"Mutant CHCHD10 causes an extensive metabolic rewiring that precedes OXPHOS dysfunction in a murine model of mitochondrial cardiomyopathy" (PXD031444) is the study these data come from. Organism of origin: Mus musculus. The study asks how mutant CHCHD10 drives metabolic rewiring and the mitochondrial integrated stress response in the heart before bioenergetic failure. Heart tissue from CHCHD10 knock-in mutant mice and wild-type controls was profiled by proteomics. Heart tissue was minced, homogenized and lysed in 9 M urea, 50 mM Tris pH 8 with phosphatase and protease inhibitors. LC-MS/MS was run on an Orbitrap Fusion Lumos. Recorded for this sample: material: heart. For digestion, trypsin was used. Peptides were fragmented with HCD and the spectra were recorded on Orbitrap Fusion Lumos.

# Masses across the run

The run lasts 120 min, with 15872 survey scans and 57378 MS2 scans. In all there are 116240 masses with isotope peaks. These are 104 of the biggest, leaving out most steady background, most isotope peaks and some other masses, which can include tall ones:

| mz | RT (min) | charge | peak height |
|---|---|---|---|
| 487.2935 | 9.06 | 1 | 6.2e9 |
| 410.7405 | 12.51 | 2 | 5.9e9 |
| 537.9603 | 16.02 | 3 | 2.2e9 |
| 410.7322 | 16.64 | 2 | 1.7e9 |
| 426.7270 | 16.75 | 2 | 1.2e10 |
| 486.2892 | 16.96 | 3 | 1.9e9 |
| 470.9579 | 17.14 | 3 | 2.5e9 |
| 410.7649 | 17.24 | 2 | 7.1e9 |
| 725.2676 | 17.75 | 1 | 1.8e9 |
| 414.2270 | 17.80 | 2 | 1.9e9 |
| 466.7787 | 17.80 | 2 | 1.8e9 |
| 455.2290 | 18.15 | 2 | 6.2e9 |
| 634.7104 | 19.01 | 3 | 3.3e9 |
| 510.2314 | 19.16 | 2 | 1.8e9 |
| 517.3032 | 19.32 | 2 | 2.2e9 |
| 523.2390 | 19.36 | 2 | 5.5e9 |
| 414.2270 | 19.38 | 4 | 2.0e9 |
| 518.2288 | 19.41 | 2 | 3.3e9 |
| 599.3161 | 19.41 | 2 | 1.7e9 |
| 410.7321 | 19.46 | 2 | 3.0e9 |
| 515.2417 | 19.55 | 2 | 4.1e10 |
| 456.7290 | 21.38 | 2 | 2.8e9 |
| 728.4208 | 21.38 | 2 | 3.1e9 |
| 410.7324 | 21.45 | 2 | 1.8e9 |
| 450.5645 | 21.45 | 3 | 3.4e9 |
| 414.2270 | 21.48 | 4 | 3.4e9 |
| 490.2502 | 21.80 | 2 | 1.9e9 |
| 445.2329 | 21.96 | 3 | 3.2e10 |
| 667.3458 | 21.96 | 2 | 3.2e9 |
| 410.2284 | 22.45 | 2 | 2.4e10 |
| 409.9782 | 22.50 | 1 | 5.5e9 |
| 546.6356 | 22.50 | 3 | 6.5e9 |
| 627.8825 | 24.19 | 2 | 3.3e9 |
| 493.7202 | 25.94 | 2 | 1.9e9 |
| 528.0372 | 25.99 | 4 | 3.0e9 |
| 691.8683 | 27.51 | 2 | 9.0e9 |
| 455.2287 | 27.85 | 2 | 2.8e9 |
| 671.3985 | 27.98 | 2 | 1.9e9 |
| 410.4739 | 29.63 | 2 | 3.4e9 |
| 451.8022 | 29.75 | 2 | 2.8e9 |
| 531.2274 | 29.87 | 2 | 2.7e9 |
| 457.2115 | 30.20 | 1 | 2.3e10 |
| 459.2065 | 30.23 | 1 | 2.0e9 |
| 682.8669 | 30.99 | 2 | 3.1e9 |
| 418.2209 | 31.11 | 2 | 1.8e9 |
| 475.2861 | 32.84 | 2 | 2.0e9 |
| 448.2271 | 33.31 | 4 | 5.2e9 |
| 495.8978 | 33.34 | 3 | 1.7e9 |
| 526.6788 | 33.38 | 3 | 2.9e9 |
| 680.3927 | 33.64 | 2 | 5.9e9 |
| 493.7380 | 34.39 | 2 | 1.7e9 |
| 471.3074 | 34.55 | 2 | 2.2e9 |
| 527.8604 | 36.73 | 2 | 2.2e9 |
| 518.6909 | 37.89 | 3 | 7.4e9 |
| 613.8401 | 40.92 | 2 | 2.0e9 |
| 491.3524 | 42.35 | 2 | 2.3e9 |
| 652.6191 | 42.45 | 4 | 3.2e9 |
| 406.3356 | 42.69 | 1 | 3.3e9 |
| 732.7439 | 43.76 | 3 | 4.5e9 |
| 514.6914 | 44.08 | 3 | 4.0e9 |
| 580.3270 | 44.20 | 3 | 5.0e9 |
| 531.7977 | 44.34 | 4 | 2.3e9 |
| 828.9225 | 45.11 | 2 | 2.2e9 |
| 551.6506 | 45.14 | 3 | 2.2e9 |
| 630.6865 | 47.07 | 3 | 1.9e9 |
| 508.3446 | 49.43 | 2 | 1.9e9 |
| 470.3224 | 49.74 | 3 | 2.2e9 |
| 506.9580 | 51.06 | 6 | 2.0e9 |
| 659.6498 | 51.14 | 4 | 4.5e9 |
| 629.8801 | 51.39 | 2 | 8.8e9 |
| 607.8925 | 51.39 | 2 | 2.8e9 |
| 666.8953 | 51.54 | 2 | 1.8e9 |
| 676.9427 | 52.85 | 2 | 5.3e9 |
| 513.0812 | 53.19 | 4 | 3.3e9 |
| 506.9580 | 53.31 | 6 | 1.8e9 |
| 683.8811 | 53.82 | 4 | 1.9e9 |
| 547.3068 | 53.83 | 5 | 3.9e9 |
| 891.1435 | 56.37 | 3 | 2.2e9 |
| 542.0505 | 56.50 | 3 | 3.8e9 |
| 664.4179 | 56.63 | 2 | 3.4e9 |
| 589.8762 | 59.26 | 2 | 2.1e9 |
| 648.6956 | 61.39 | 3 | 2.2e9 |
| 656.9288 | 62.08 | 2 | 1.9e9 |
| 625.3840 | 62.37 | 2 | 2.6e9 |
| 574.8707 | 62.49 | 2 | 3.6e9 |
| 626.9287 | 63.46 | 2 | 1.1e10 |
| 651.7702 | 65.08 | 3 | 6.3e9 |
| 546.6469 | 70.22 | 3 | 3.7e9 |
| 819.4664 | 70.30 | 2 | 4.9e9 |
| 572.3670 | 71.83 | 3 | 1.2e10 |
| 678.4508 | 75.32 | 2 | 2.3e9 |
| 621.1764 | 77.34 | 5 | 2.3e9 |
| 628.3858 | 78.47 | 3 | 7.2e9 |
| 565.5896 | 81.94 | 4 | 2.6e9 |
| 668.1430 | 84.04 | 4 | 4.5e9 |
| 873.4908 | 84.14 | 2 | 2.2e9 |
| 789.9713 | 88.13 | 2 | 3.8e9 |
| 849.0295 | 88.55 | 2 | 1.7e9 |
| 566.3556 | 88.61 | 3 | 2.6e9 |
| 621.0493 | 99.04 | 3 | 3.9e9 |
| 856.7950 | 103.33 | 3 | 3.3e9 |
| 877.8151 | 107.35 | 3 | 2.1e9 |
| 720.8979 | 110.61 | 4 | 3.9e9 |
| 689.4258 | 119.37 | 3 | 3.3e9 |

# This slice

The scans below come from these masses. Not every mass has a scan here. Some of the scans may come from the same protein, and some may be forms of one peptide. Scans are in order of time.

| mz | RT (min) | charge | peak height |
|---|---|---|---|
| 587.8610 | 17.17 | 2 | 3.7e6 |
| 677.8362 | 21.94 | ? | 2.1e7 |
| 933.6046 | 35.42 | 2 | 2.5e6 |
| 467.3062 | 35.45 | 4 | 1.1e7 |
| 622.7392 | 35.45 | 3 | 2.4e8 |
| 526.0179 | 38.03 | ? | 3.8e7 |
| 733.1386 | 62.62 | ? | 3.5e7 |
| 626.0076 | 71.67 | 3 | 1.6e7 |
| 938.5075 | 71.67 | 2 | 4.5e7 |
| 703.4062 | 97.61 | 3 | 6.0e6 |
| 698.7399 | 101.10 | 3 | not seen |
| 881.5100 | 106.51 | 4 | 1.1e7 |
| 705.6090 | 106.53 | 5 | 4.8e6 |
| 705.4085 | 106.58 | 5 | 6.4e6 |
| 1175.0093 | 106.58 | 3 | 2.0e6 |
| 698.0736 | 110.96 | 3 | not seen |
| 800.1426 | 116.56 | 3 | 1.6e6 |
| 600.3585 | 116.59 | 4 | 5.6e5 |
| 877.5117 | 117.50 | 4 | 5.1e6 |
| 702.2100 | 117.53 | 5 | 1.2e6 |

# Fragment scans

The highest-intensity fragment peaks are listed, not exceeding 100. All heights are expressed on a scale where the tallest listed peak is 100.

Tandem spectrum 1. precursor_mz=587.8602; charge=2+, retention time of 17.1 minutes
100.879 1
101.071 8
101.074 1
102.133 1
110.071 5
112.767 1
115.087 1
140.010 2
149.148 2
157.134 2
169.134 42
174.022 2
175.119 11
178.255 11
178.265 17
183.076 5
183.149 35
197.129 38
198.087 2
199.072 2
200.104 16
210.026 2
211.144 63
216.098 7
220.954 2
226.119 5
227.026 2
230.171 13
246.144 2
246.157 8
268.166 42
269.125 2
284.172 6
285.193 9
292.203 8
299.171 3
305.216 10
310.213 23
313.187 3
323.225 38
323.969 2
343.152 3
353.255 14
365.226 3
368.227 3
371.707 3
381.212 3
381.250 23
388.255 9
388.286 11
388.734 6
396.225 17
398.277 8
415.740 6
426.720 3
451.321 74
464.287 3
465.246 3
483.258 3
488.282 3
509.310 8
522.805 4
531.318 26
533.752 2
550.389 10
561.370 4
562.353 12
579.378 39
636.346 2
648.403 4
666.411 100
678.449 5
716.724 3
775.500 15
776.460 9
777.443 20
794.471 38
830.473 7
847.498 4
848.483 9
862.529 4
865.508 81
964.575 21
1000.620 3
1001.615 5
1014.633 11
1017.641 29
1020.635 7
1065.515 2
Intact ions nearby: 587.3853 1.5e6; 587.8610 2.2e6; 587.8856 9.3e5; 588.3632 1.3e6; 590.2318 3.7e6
Candidates, best first:
- LPVAQSQK(tmtpro) [near certain]
Source protein: MICOS complex subunit Mic60 (Immt, Q8CAQ8)
Peak labels:
| m/z | ion |
|---|---|
| 666.411 | y3 |
| 865.508 | y5 |
| 451.321 | y1 |
| 211.144 | b2 |
| 169.134 | int. PV-CO |
| 268.166 | int. PVA |
| 579.378 | y2 |
| 794.471 | y4 |
| 197.129 | int. PV |
| 183.149 | a2 |
| 531.318 | y7^2 |
| 310.213 | b3 |
| 381.250 | b4 |
| 964.575 | y6 |
| 777.443 | y4-NH3 |
| 396.225 | int. PVAQ |
| 200.104 | int. AQ |
| 353.255 | a4 |
| 562.353 | y2-NH3 |
| 305.216 | cleaved tag |
| 776.460 | y4-H2O |
| 848.483 | y5-NH3 |
| 509.310 | b5 |
| 101.071 | immonium Q |
| 292.203 | b3-H2O |
| 216.098 | int. QS |
| 388.734 | y4-H2O^2 |
| 522.805 | y7-NH3^2 |
| 648.403 | y3-H2O |
| 847.498 | y5-H2O |
| 561.370 | y2-H2O |
| 299.171 | int. VAQ |
| 483.258 | int. PVAQS |
| 198.087 | int. QS-H2O |

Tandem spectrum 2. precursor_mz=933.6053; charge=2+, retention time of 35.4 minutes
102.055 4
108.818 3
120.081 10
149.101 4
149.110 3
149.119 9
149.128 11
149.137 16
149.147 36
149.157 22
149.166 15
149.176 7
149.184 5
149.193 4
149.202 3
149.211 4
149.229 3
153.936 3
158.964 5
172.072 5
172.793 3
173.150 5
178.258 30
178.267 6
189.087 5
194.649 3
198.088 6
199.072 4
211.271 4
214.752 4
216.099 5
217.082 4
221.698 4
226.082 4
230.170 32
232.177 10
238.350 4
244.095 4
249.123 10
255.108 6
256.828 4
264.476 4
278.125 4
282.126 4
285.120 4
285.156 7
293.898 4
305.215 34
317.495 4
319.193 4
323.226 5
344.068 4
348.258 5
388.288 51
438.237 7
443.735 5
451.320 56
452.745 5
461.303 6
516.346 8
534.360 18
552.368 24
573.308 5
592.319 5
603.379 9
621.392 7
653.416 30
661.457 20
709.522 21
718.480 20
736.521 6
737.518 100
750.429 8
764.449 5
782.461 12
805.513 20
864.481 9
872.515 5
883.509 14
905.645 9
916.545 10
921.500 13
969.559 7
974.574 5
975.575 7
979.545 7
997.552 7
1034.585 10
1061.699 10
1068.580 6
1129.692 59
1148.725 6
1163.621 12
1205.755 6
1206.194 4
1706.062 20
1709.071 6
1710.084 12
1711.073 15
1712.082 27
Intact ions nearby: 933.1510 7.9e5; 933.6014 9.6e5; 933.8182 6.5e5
Candidates, best first:
- (tmtpro)-K(tmtpro)PVQSGPLK(tmtpro) [near certain]
Source protein: MICOS complex subunit Mic60 (Immt, Q8CAQ8)
Peak labels:
| m/z | ion |
|---|---|
| 737.518 | b1 |
| 1129.692 | y8 |
| 451.320 | y1 |
| 305.215 | cleaved tag |
| 709.522 | a1 |
| 718.480 | y4 |
| 661.457 | y3 |
| 805.513 | y5 |
| 916.545 | y6-NH3 |
| 1061.699 | b4 |
| 905.645 | a3 |
| 603.379 | b6^2 |
| 1148.725 | b5 |
| 1205.755 | b6 |

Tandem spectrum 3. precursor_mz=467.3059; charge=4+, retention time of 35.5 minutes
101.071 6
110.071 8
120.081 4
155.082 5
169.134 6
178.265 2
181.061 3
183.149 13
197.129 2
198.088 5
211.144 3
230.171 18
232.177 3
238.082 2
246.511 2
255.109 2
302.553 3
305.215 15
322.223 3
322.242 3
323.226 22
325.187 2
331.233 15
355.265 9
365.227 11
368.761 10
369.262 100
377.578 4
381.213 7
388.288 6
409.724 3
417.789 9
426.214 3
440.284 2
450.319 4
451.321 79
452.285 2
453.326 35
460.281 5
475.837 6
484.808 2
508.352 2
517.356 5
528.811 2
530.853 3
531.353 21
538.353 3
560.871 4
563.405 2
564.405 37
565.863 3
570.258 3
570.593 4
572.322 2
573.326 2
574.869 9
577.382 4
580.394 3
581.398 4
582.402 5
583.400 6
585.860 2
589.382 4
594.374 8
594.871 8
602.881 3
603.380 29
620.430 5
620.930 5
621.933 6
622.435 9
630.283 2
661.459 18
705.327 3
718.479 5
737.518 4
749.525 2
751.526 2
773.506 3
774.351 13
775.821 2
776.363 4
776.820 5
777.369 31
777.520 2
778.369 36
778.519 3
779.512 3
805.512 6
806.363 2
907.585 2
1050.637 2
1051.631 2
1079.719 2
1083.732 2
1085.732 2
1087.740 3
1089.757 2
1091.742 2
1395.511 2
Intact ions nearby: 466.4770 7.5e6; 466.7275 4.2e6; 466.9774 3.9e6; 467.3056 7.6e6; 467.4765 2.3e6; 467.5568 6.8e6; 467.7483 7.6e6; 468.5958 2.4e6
Same neutral mass as scan 2, at another charge and at about the same time. The peaks in common include scan 2's b1, b6^2, y1, y3, y4 and y5.
Candidates, best first:
- (tmtpro)-K(tmtpro)PVQSGPLK(tmtpro) [near certain]
Source protein: MICOS complex subunit Mic60 (Immt, Q8CAQ8)
Peak labels:
| m/z | ion |
|---|---|
| 369.262 | b1^2 |
| 451.321 | y1 |
| 564.405 | y2 |
| 603.380 | b6^2 |
| 531.353 | b4^2 |
| 661.459 | y3 |
| 305.215 | cleaved tag |
| 331.233 | y3^2 |
| 183.149 | int. PL-CO |
| 574.869 | b5^2 |
| 417.789 | b2^2 |
| 594.871 | b6-NH3^2 |
| 594.374 | b6-H2O^2 |
| 169.134 | int. PV-CO |
| 805.512 | y5 |
| 101.071 | immonium Q |
| 718.479 | y4 |
| 155.082 | int. GP |
| 737.518 | b1 |
| 565.863 | b5-H2O^2 |
| 211.144 | int. PL |
| 325.187 | int. PVQ |
| 197.129 | int. PV |

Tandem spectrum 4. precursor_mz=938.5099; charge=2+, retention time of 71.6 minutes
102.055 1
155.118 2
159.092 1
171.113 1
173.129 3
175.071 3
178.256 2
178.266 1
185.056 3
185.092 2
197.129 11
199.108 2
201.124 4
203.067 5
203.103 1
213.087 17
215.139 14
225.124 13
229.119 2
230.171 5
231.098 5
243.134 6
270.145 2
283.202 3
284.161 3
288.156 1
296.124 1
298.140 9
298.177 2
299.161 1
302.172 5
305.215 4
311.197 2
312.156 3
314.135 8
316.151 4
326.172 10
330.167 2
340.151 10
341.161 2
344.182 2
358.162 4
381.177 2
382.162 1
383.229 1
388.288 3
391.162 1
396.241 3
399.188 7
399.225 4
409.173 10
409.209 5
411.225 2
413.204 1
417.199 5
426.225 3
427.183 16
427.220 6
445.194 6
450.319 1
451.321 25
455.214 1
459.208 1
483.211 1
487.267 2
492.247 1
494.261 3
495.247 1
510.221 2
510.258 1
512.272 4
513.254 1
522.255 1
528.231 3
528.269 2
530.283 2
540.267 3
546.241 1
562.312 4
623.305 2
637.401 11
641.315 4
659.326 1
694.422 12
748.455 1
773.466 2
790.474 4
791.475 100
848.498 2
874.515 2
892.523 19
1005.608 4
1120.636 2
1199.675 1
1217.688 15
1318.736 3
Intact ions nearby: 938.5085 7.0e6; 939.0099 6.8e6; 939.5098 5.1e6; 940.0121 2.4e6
Candidates, best first:
- ELDSITPDITPGWK(tmtpro) [near certain]
Source protein: MICOS complex subunit Mic60 (Immt, Q8CAQ8)
Peak labels:
| m/z | ion |
|---|---|
| 791.475 | y4 |
| 451.321 | y1 |
| 892.523 | y5 |
| 213.087 | int. PD |
| 427.183 | b4-H2O |
| 1217.688 | y8 |
| 215.139 | a2 |
| 225.124 | b2-H2O |
| 694.422 | y3 |
| 637.401 | y2 |
| 340.151 | b3-H2O |
| 326.172 | int. PDI |
| 298.140 | int. LDS-H2O |
| 314.135 | int. TPD |
| 427.220 | int. ITPD |
| 445.194 | b4 |
| 243.134 | b2 |
| 203.067 | int. DS |
| 417.199 | a4 |
| 302.172 | int. SIT |
| 399.225 | int. SITP |
| 641.315 | b6-H2O |
| 1005.608 | y6 |
| 316.151 | int. LDS |
| 358.162 | b3 |
| 201.124 | int. SI |
| 305.215 | cleaved tag |
| 173.129 | int. SI-CO |
| 284.161 | int. SIT-H2O |
| 175.071 | int. DS-CO |
| 1318.736 | y9 |
| 185.056 | int. DS-H2O |
| 540.267 | b5-H2O |
| 229.119 | int. LD |
| 185.092 | int. PD-CO |
| 1120.636 | y7 |
| 773.466 | y4-H2O |
| 330.167 | a3 |
| 199.108 | int. TP |
| 874.515 | y5-H2O |
| 341.161 | int. PGW |
| 659.326 | b6 |
| 171.113 | int. TP-CO |
| 159.092 | immonium W |
| 102.055 | a1 |
| 296.124 | int. TPD-H2O |
| 1199.675 | y8-H2O |

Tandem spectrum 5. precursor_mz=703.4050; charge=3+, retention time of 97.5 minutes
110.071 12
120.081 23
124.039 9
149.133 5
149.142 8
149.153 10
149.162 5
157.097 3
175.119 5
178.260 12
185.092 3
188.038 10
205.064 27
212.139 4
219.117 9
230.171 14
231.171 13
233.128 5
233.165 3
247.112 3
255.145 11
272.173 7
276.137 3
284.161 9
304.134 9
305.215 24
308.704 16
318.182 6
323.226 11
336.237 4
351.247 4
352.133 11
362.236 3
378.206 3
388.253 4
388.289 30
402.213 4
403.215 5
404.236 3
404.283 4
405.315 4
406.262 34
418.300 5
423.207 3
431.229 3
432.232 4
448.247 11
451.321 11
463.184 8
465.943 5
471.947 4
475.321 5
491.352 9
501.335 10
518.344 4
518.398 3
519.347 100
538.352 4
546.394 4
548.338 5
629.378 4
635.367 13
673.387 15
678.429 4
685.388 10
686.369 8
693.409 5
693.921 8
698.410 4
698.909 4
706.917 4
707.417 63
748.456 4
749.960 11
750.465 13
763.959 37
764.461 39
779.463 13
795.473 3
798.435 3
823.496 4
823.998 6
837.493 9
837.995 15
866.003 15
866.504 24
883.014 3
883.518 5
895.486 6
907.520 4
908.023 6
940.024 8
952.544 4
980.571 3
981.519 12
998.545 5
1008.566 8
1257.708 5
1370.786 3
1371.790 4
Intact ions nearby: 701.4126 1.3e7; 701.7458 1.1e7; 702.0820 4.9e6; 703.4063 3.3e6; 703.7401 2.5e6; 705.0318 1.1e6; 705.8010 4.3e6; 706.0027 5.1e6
Candidates, best first:
- (tmtpro)-TIPYSDK(tmtpro)LFGM(ox)VL [near certain]
Source protein: MICOS complex subunit Mic60 (Immt, Q8CAQ8)
Peak labels:
| m/z | ion |
|---|---|
| 519.347 | b2 |
| 707.417 | b7^2 |
| 764.461 | b8^2 13C |
| 763.959 | b8^2 |
| 406.262 | b1 |
| 305.215 | cleaved tag |
| 866.504 | b10^2 13C |
| 120.081 | immonium F |
| 866.003 | b10^2 |
| 837.995 | b9^2 13C |
| 231.171 | y2 |
| 635.367 | int. SDK(tmtpro) |
| 779.463 | b4 |
| 981.519 | b6 |
| 352.133 | int. FGM(ox) |
| 501.335 | b2-H2O |
| 491.352 | a2 |
| 304.134 | int. GM(ox)V |
| 837.493 | b9^2 |
| 1008.566 | int. PYSDK(tmtpro)L |
| 463.184 | int. PYSD |
| 318.182 | int. LFG |
| 895.486 | int. PYSDK(tmtpro) |
| 748.456 | int. SDK(tmtpro)L |
| 698.909 | b7-NH3^2 |
| 698.410 | b7-H2O^2 |
| 798.435 | int. YSDK(tmtpro) |
| 378.206 | y3 |

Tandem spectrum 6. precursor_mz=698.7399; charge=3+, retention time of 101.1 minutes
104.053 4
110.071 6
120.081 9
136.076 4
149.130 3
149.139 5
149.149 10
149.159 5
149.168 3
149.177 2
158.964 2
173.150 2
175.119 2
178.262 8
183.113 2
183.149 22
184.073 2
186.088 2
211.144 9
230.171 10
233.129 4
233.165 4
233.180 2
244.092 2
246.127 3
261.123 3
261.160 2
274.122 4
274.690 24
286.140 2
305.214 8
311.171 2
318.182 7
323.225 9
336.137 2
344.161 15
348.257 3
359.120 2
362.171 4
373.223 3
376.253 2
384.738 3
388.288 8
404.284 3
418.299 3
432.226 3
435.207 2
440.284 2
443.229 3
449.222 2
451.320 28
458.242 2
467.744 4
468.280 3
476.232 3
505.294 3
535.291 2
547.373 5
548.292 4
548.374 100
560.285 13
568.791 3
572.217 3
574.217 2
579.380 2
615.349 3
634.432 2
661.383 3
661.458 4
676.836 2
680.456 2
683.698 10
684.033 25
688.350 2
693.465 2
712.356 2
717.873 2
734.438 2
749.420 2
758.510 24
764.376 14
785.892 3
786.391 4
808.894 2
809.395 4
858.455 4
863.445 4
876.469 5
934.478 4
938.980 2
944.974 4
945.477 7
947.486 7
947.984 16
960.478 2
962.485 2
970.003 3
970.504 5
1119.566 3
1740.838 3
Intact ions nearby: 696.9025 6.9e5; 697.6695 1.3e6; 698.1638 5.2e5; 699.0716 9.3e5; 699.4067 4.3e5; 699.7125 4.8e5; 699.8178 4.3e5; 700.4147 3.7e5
Candidates, best first:
- LFGMVLGSAPYTVPLPK(tmtpro) [near certain]
Source protein: MICOS complex subunit Mic60 (Immt, Q8CAQ8)
Peak labels:
| m/z | ion |
|---|---|
| 548.374 | y2 |
| 451.320 | y1 |
| 758.510 | y4 |
| 274.690 | y2^2 |
| 344.161 | int. PYT-H2O |
| 120.081 | immonium F |
| 305.214 | cleaved tag |
| 318.182 | b3 |
| 876.469 | b9 |
| 136.076 | immonium Y |
| 661.458 | y3 |
| 362.171 | int. PYT |
| 548.292 | b5 |
| 858.455 | b9-H2O |
| 233.165 | a2 |
| 104.053 | immonium M |
| 261.160 | b2 |
| 449.222 | b4 |
| 435.207 | int. FGMV |
| 336.137 | int. FGM |

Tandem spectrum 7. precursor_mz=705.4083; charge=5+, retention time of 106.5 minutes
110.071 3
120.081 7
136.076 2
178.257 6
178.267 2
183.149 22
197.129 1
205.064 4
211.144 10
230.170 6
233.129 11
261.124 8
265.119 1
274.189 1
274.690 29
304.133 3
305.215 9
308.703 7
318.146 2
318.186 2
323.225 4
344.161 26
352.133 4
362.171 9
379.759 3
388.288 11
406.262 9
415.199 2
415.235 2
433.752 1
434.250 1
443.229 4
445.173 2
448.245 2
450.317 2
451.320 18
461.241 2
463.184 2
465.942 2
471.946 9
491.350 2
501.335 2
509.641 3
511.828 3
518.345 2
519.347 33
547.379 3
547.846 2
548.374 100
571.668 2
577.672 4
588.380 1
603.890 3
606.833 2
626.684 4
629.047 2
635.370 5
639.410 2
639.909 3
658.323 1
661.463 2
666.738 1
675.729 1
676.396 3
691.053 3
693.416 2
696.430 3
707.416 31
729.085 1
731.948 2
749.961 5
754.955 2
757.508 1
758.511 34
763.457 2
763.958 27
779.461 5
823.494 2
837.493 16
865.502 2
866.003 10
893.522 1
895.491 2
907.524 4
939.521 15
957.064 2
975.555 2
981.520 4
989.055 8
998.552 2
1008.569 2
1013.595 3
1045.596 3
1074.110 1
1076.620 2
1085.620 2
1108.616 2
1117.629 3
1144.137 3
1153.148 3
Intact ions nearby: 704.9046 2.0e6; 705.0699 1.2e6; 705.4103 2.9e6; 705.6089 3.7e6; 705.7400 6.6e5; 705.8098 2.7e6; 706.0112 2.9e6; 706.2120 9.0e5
Against scan 5, this peptide measures about 1414.81 Da heavier. The peaks in common include scan 5's b1, b2, b4, b6, b7^2, b8^2, b9^2 and b10^2.
Candidates, best first:
- (tmtpro)-TIPYSDK(tmtpro)LFGM(ox)VLGSAPYTVPLPK(tmtpro) [near certain]
Source protein: MICOS complex subunit Mic60 (Immt, Q8CAQ8)
Peak labels:
| m/z | ion |
|---|---|
| 548.374 | y2 |
| 758.511 | y4 |
| 519.347 | b2 |
| 707.416 | b7^2 |
| 274.690 | y2^2 |
| 763.958 | b8^2 |
| 344.161 | int. PYT-H2O |
| 183.149 | int. IP-CO |
| 451.320 | y1 |
| 837.493 | b9^2 |
| 939.521 | b11^2 |
| 233.129 | int. PY-CO |
| 866.003 | b10^2 |
| 211.144 | int. IP |
| 305.215 | cleaved tag |
| 406.262 | b1 |
| 362.171 | int. PYT |
| 261.124 | int. PY |
| 989.055 | b12^2 |
| 120.081 | immonium F |
| 779.461 | b4 |
| 635.370 | int. SDK(tmtpro) |
| 352.133 | int. FGM(ox) |
| 981.520 | b6 |
| 205.064 | int. GM(ox) |
| 1045.596 | b13^2 |
| 1144.137 | b16-H2O^2 |
| 304.133 | int. GM(ox)V |
| 379.759 | y4^2 |
| 1117.629 | b15^2 |
| 1153.148 | b16^2 |
| 661.463 | y3 |
| 491.350 | a2 |
| 463.184 | int. PYSD |
| 136.076 | immonium Y |
| 823.494 | y13^2 |
| 501.335 | b2-H2O |
| 1108.616 | b15-H2O^2 |
| 1008.569 | int. PYSDK(tmtpro)L |
| 754.955 | b8-H2O^2 |
| 895.491 | int. PYSDK(tmtpro) |
| 461.241 | int. IPYS |
| 1074.110 | b14^2 |
| 197.129 | int. VP |
| 265.119 | int. YT |

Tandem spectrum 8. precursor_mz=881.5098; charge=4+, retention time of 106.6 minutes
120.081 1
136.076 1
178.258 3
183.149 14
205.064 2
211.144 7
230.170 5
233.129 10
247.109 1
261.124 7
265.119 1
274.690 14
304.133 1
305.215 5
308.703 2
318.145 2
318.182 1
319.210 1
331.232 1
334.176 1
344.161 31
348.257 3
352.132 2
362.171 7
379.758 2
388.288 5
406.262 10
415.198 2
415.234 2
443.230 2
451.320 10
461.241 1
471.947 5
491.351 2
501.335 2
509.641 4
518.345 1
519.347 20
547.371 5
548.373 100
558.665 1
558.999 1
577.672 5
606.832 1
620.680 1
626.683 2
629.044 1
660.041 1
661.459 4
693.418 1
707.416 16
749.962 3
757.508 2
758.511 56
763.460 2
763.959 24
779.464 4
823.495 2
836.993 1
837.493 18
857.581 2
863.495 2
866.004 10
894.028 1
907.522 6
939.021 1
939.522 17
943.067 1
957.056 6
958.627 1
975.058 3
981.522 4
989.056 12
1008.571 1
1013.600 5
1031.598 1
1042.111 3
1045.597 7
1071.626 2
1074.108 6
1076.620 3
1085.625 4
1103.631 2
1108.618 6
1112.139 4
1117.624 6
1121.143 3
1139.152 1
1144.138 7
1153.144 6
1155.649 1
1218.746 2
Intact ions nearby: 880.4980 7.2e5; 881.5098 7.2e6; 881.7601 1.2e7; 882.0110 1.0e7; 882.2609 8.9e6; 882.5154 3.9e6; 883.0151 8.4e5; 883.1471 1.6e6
The same neutral mass as scan 7, in a different charge state and at about the same time. Shared peaks include scan 7's b16^2, y1, y2, y2^2, y3, y4, y4^2 and y13^2.
Candidates, best first:
- (tmtpro)-TIPYSDK(tmtpro)LFGM(ox)VLGSAPYTVPLPK(tmtpro) [near certain]
Source protein: MICOS complex subunit Mic60 (Immt, Q8CAQ8)
Peak labels:
| m/z | ion |
|---|---|
| 548.373 | y2 |
| 758.511 | y4 |
| 344.161 | int. PYT-H2O |
| 763.959 | b8^2 |
| 519.347 | b2 |
| 837.493 | b9^2 |
| 939.522 | b11^2 |
| 707.416 | b7^2 |
| 274.690 | y2^2 |
| 183.149 | int. IP-CO |
| 989.056 | b12^2 |
| 866.004 | b10^2 |
| 451.320 | y1 |
| 406.262 | b1 |
| 233.129 | int. PY-CO |
| 1045.597 | b13^2 |
| 362.171 | int. PYT |
| 211.144 | int. IP |
| 1144.138 | b16-H2O^2 |
| 261.124 | int. PY |
| 1117.624 | b15^2 |
| 1074.108 | b14^2 |
| 1108.618 | b15-H2O^2 |
| 1153.144 | b16^2 |
| 305.215 | cleaved tag |
| 981.522 | b6 |
| 661.459 | y3 |
| 779.464 | b4 |
| 491.351 | a2 |
| 205.064 | int. GM(ox) |
| 823.495 | y13^2 |
| 379.758 | y4^2 |
| 501.335 | b2-H2O |
| 352.132 | int. FGM(ox) |
| 1218.746 | y8 |
| 857.581 | y5 |
| 120.081 | immonium F |
| 136.076 | immonium Y |
| 304.133 | int. GM(ox)V |
| 318.182 | int. LFG |
| 461.241 | int. IPYS |
| 247.109 | int. M(ox)V |
| 265.119 | int. YT |
| 958.627 | y6 |
| 331.232 | y3^2 |
| 1008.571 | int. PYSDK(tmtpro)L |

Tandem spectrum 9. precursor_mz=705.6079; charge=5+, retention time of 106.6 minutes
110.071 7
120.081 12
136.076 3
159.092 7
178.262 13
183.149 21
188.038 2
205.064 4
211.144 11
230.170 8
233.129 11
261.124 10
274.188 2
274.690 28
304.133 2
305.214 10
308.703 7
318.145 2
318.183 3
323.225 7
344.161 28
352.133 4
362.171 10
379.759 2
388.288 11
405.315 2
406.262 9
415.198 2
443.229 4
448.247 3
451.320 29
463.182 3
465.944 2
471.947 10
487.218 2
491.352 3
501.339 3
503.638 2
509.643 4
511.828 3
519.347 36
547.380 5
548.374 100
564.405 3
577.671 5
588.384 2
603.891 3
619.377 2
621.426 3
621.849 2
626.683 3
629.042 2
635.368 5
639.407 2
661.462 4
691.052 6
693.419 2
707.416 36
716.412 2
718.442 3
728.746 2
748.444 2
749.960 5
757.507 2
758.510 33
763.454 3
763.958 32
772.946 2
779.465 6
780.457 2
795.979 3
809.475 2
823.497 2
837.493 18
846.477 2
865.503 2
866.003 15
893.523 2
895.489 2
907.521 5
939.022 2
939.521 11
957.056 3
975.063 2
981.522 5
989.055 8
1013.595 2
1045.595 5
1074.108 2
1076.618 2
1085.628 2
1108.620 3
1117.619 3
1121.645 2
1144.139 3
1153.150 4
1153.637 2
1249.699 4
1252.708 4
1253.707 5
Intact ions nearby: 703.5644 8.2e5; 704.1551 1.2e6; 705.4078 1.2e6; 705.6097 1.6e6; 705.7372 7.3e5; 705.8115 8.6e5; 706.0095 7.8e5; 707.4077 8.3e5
Candidates, best first:
- (tmtpro)-TIPYSDK(tmtpro)LFGM(ox)VLGSAPYTVPLPK(tmtpro) selected as M+1 [near certain]
Source protein: MICOS complex subunit Mic60 (Immt, Q8CAQ8)
Peak labels:
| m/z | ion |
|---|---|
| 548.374 | y2 |
| 519.347 | b2 |
| 707.416 | b7^2 |
| 758.510 | y4 |
| 763.958 | b8^2 |
| 451.320 | y1 |
| 344.161 | int. PYT-H2O |
| 274.690 | y2^2 |
| 183.149 | int. IP-CO |
| 837.493 | b9^2 |
| 866.003 | b10^2 |
| 120.081 | immonium F |
| 233.129 | int. PY-CO |
| 211.144 | int. IP |
| 939.521 | b11^2 |
| 305.214 | cleaved tag |
| 362.171 | int. PYT |
| 261.124 | int. PY |
| 406.262 | b1 |
| 989.055 | b12^2 |
| 779.465 | b4 |
| 635.368 | int. SDK(tmtpro) |
| 981.522 | b6 |
| 1045.595 | b13^2 |
| 661.462 | y3 |
| 352.133 | int. FGM(ox) |
| 205.064 | int. GM(ox) |
| 1153.150 | b16^2 |
| 1117.619 | b15^2 |
| 1144.139 | b16-H2O^2 |
| 1108.620 | b15-H2O^2 |
| 491.352 | a2 |
| 318.183 | int. LFG |
| 136.076 | immonium Y |
| 463.182 | int. PYSD |
| 501.339 | b2-H2O |
| 304.133 | int. GM(ox)V |
| 895.489 | int. PYSDK(tmtpro) |
| 379.759 | y4^2 |
| 823.497 | y13^2 |
| 1074.108 | b14^2 |

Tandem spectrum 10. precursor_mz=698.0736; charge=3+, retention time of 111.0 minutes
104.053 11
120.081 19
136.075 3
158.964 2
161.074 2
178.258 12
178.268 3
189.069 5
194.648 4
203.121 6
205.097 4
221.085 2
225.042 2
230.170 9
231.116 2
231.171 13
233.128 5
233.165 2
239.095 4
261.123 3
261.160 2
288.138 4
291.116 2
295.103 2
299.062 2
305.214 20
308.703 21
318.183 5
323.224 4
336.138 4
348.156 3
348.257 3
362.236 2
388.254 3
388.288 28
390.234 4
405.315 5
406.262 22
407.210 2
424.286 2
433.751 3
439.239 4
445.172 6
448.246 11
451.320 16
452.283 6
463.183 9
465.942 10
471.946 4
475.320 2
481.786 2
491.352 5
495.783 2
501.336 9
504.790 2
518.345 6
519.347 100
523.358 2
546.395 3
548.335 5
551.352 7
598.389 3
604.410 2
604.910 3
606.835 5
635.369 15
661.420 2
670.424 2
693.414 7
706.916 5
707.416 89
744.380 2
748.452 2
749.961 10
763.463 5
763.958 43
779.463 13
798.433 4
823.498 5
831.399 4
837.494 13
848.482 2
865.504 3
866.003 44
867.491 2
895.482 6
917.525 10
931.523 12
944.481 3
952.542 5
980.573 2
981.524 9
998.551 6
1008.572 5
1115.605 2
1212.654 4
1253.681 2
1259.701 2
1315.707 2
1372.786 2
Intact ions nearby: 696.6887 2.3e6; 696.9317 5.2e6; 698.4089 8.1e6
Compared with scan 5, this peptide measures about 15.99 Da lighter. Recurring here: scan 5's b2, b4, b6, b7^2, b8^2, b9^2, b10^2 and y2.
Candidates, best first:
- (tmtpro)-TIPYSDK(tmtpro)LFGMVL [near certain]
Source protein: MICOS complex subunit Mic60 (Immt, Q8CAQ8)
Peak labels:
| m/z | ion |
|---|---|
| 519.347 | b2 |
| 707.416 | b7^2 |
| 866.003 | b10^2 |
| 763.958 | b8^2 |
| 406.262 | b1 |
| 305.214 | cleaved tag |
| 120.081 | immonium F |
| 635.369 | int. SDK(tmtpro) |
| 231.171 | y2 |
| 779.463 | b4 |
| 837.494 | b9^2 |
| 931.523 | b11^2 |
| 104.053 | immonium M |
| 501.336 | b2-H2O |
| 463.183 | int. PYSD |
| 981.524 | b6 |
| 203.121 | int. MV-CO |
| 895.482 | int. PYSDK(tmtpro) |
| 1008.572 | int. PYSDK(tmtpro)L |
| 318.183 | int. LFG |
| 491.352 | a2 |
| 189.069 | int. GM |
| 233.128 | int. PY-CO |
| 548.335 | int. DK(tmtpro) |
| 205.097 | int. FG |
| 336.138 | int. FGM |
| 288.138 | int. GMV |
| 798.433 | int. YSDK(tmtpro) |
| 261.123 | int. PY |
| 546.395 | int. K(tmtpro)L |
| 598.389 | b3-H2O |
| 348.156 | int. PYS |
| 136.075 | immonium Y |
| 233.165 | int. LF-CO |
| 748.452 | int. SDK(tmtpro)L |
| 661.420 | int. DK(tmtpro)L |
| 261.160 | int. LF |
| 161.074 | int. GM-CO |
| 848.482 | b5-H2O |
| 231.116 | int. MV |

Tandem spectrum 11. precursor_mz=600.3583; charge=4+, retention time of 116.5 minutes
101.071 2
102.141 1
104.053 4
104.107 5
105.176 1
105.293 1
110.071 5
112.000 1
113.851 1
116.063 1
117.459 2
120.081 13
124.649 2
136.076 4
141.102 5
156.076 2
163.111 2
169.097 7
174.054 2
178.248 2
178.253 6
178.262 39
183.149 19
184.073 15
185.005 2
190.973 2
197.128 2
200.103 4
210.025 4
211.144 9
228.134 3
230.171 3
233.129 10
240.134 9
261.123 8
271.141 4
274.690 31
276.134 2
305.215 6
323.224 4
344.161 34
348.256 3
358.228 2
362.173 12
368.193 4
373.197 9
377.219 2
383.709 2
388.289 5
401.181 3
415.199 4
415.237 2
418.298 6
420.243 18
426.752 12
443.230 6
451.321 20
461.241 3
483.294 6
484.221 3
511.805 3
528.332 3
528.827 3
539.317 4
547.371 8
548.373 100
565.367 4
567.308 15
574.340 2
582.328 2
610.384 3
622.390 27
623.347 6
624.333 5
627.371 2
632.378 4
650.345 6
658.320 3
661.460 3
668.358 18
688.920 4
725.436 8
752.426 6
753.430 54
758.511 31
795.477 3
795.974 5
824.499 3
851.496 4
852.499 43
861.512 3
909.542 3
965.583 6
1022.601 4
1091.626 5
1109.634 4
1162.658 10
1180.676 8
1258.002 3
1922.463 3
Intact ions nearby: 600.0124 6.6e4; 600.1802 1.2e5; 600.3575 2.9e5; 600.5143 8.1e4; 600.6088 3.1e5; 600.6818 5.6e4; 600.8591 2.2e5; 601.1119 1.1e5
Relative to scan 6, the neutral mass is about 304.21 Da heavier. Recurring here: that scan's y1, y2, y2^2, y3 and y4. Moved by the same mass: that scan's b2 to 565.367, b3 to 622.390, b4 to 753.430, b5 to 852.499, b9 to 1180.676.
Candidates, best first:
- (tmtpro)-LFGMVLGSAPYTVPLPK(tmtpro) [near certain]
Source protein: MICOS complex subunit Mic60 (Immt, Q8CAQ8)
Peak labels:
| m/z | ion |
|---|---|
| 548.373 | y2 |
| 753.430 | b4 |
| 852.499 | b5 |
| 344.161 | int. PYT-H2O |
| 758.511 | y4 |
| 274.690 | y2^2 |
| 622.390 | b3 |
| 451.321 | y1 |
| 183.149 | int. PL-CO |
| 120.081 | immonium F |
| 362.173 | int. PYT |
| 1162.658 | b9-H2O |
| 233.129 | int. PY-CO |
| 211.144 | int. PL |
| 725.436 | a4 |
| 1180.676 | b9 |
| 261.123 | int. PY |
| 169.097 | int. AP |
| 418.298 | b1 |
| 965.583 | b6 |
| 305.215 | cleaved tag |
| 141.102 | int. AP-CO |
| 1091.626 | b8-H2O |
| 104.053 | immonium M |
| 565.367 | b2 |
| 1022.601 | b7 |
| 136.076 | immonium Y |
| 1109.634 | b8 |
| 824.499 | a5 |
| 461.241 | int. PYTV |
| 661.460 | y3 |
| 197.128 | int. VP |

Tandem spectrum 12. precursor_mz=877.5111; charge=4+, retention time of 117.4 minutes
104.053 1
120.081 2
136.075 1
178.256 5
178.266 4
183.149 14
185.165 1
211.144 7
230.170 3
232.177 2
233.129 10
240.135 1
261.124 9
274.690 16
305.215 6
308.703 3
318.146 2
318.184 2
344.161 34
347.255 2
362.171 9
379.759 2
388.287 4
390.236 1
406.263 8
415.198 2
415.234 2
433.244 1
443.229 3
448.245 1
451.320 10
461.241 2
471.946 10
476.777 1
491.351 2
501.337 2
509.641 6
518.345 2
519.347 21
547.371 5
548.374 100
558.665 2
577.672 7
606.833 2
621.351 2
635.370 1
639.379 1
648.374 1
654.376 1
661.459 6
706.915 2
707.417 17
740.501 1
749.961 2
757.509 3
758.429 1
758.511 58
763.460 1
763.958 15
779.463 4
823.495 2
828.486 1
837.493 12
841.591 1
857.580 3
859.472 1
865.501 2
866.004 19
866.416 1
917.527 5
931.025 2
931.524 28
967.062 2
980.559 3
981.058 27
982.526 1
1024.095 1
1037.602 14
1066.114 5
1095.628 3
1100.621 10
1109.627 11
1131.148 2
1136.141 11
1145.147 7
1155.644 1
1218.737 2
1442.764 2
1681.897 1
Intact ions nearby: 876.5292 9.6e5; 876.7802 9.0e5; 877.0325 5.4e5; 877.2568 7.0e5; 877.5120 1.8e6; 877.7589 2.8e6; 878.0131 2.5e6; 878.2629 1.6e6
Compared with scan 7, this peptide measures about 15.99 Da lighter. The peaks in common include that scan's b10^2, y1, y2, y2^2, y3, y4, y4^2 and y13^2. Moved by the same mass, divided by the ion's charge: that scan's b11^2 to 931.524, b12^2 to 981.058, b13^2 to 1037.602, b14^2 to 1066.114, b15^2 to 1109.627.
Candidates, best first:
- (tmtpro)-TIPYSDK(tmtpro)LFGMVLGSAPYTVPLPK(tmtpro) [near certain]
Source protein: MICOS complex subunit Mic60 (Immt, Q8CAQ8)
Peak labels:
| m/z | ion |
|---|---|
| 548.374 | y2 |
| 758.511 | y4 |
| 344.161 | int. PYT-H2O |
| 931.524 | b11^2 |
| 981.058 | b12^2 |
| 519.347 | b2 |
| 866.004 | b10^2 |
| 707.417 | b7^2 |
| 274.690 | y2^2 |
| 763.958 | b8^2 |
| 183.149 | int. IP-CO |
| 1037.602 | b13^2 |
| 837.493 | b9^2 |
| 1109.627 | b15^2 |
| 1136.141 | b16-H2O^2 |
| 451.320 | y1 |
| 233.129 | int. PY-CO |
| 1100.621 | b15-H2O^2 |
| 261.124 | int. PY |
| 362.171 | int. PYT |
| 406.263 | b1 |
| 211.144 | int. IP |
| 1145.147 | b16^2 |
| 661.459 | y3 |
| 305.215 | cleaved tag |
| 1066.114 | b14^2 |
| 917.527 | y15^2 |
| 779.463 | b4 |
| 857.580 | y5 |
| 379.759 | y4^2 |
| 501.337 | b2-H2O |
| 1218.737 | y8 |
| 120.081 | immonium F |
| 823.495 | y13^2 |
| 491.351 | a2 |
| 461.241 | int. IPYS |
| 318.184 | int. LFG |
| 828.486 | b9-H2O^2 |
| 104.053 | immonium M |
| 136.075 | immonium Y |
| 740.501 | y4-H2O |
| 635.370 | int. SDK(tmtpro) |

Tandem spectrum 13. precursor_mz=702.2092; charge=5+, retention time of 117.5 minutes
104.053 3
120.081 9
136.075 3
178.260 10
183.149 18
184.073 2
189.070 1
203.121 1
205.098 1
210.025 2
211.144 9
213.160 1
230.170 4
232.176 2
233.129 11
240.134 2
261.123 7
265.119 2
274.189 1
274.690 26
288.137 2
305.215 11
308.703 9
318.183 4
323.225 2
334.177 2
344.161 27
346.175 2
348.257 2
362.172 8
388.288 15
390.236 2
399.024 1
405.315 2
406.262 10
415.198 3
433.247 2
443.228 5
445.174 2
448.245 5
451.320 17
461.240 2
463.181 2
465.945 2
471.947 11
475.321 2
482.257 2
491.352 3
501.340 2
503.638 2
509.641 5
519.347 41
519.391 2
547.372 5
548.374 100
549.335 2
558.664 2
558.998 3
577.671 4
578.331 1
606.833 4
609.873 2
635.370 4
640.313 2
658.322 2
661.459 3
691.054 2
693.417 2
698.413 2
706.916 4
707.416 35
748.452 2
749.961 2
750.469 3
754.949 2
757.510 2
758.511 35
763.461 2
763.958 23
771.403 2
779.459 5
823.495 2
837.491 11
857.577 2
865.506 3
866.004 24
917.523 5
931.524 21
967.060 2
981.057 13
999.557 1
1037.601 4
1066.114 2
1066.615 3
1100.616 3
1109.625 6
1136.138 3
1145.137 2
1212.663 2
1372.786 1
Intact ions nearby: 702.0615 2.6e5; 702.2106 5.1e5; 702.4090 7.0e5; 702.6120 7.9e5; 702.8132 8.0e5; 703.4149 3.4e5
Same neutral mass as scan 12, at another charge and at about the same time. Recurring here: that scan's y1, y2, y2^2, y3, y4, y5, y13^2 and y15^2.
Candidates, best first:
- (tmtpro)-TIPYSDK(tmtpro)LFGMVLGSAPYTVPLPK(tmtpro) [near certain]
Source protein: MICOS complex subunit Mic60 (Immt, Q8CAQ8)
Peak labels:
| m/z | ion |
|---|---|
| 548.374 | y2 |
| 519.347 | b2 |
| 758.511 | y4 |
| 707.416 | b7^2 |
| 344.161 | int. PYT-H2O |
| 274.690 | y2^2 |
| 866.004 | b10^2 |
| 763.958 | b8^2 |
| 931.524 | b11^2 |
| 183.149 | int. IP-CO |
| 451.320 | y1 |
| 981.057 | b12^2 |
| 305.215 | cleaved tag |
| 233.129 | int. PY-CO |
| 837.491 | b9^2 |
| 406.262 | b1 |
| 211.144 | int. IP |
| 120.081 | immonium F |
| 362.172 | int. PYT |
| 261.123 | int. PY |
| 1109.625 | b15^2 |
| 917.523 | y15^2 |
| 779.459 | b4 |
| 635.370 | int. SDK(tmtpro) |
| 1037.601 | b13^2 |
| 318.183 | int. LFG |
| 661.459 | y3 |
| 1100.616 | b15-H2O^2 |
| 491.352 | a2 |
| 1066.615 | b14^2 13C |
| 104.053 | immonium M |
| 1136.138 | b16-H2O^2 |
| 136.075 | immonium Y |
| 501.340 | b2-H2O |
| 748.452 | int. SDK(tmtpro)L |
| 461.240 | int. IPYS |
| 1145.137 | b16^2 |
| 823.495 | y13^2 |
| 609.873 | y8^2 |
| 265.119 | int. YT |
| 698.413 | b7-H2O^2 |
| 288.137 | int. GMV |
| 463.181 | int. PYSD |
| 857.577 | y5 |
| 754.949 | b8-H2O^2 |
| 1066.114 | b14^2 |
| 213.160 | int. VL |
| 205.098 | int. FG |
| 189.070 | int. GM |

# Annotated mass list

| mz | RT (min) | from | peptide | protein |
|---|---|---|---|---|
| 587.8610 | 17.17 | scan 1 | LPVAQSQK(tmtpro) | Immt |
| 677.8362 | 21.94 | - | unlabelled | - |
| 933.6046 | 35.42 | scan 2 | (tmtpro)-K(tmtpro)PVQSGPLK(tmtpro) | Immt |
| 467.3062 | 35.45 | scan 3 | (tmtpro)-K(tmtpro)PVQSGPLK(tmtpro) | Immt |
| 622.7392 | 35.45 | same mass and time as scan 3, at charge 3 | (tmtpro)-K(tmtpro)PVQSGPLK(tmtpro) | Immt |
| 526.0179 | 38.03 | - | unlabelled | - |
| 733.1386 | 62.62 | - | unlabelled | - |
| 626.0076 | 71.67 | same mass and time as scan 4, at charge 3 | ELDSITPDITPGWK(tmtpro) | Immt |
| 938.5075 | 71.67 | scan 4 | ELDSITPDITPGWK(tmtpro) | Immt |
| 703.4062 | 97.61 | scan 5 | (tmtpro)-TIPYSDK(tmtpro)LFGM(ox)VL | Immt |
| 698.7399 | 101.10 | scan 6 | LFGMVLGSAPYTVPLPK(tmtpro) | Immt |
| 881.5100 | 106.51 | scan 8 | (tmtpro)-TIPYSDK(tmtpro)LFGM(ox)VLGSAPYTVPLPK(tmtpro) | Immt |
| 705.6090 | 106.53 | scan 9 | (tmtpro)-TIPYSDK(tmtpro)LFGM(ox)VLGSAPYTVPLPK(tmtpro) selected as M+1 | Immt |
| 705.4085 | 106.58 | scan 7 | (tmtpro)-TIPYSDK(tmtpro)LFGM(ox)VLGSAPYTVPLPK(tmtpro) | Immt |
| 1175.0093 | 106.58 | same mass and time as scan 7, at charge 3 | (tmtpro)-TIPYSDK(tmtpro)LFGM(ox)VLGSAPYTVPLPK(tmtpro) | Immt |
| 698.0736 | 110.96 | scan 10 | (tmtpro)-TIPYSDK(tmtpro)LFGMVL | Immt |
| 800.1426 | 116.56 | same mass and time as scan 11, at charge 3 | (tmtpro)-LFGMVLGSAPYTVPLPK(tmtpro) | Immt |
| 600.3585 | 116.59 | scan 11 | (tmtpro)-LFGMVLGSAPYTVPLPK(tmtpro) | Immt |
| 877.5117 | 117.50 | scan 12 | (tmtpro)-TIPYSDK(tmtpro)LFGMVLGSAPYTVPLPK(tmtpro) | Immt |
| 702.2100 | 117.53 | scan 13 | (tmtpro)-TIPYSDK(tmtpro)LFGMVLGSAPYTVPLPK(tmtpro) | Immt |

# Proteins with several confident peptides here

- Scans 1, 2, 3, 4, 5, 6, 7, 8, 9, 10, 11, 12 and 13: 6 peptides of MICOS complex subunit Mic60 (Immt, Q8CAQ8). These scans cover residues 78-110, 123-130 and 371-384 of its 757 residues.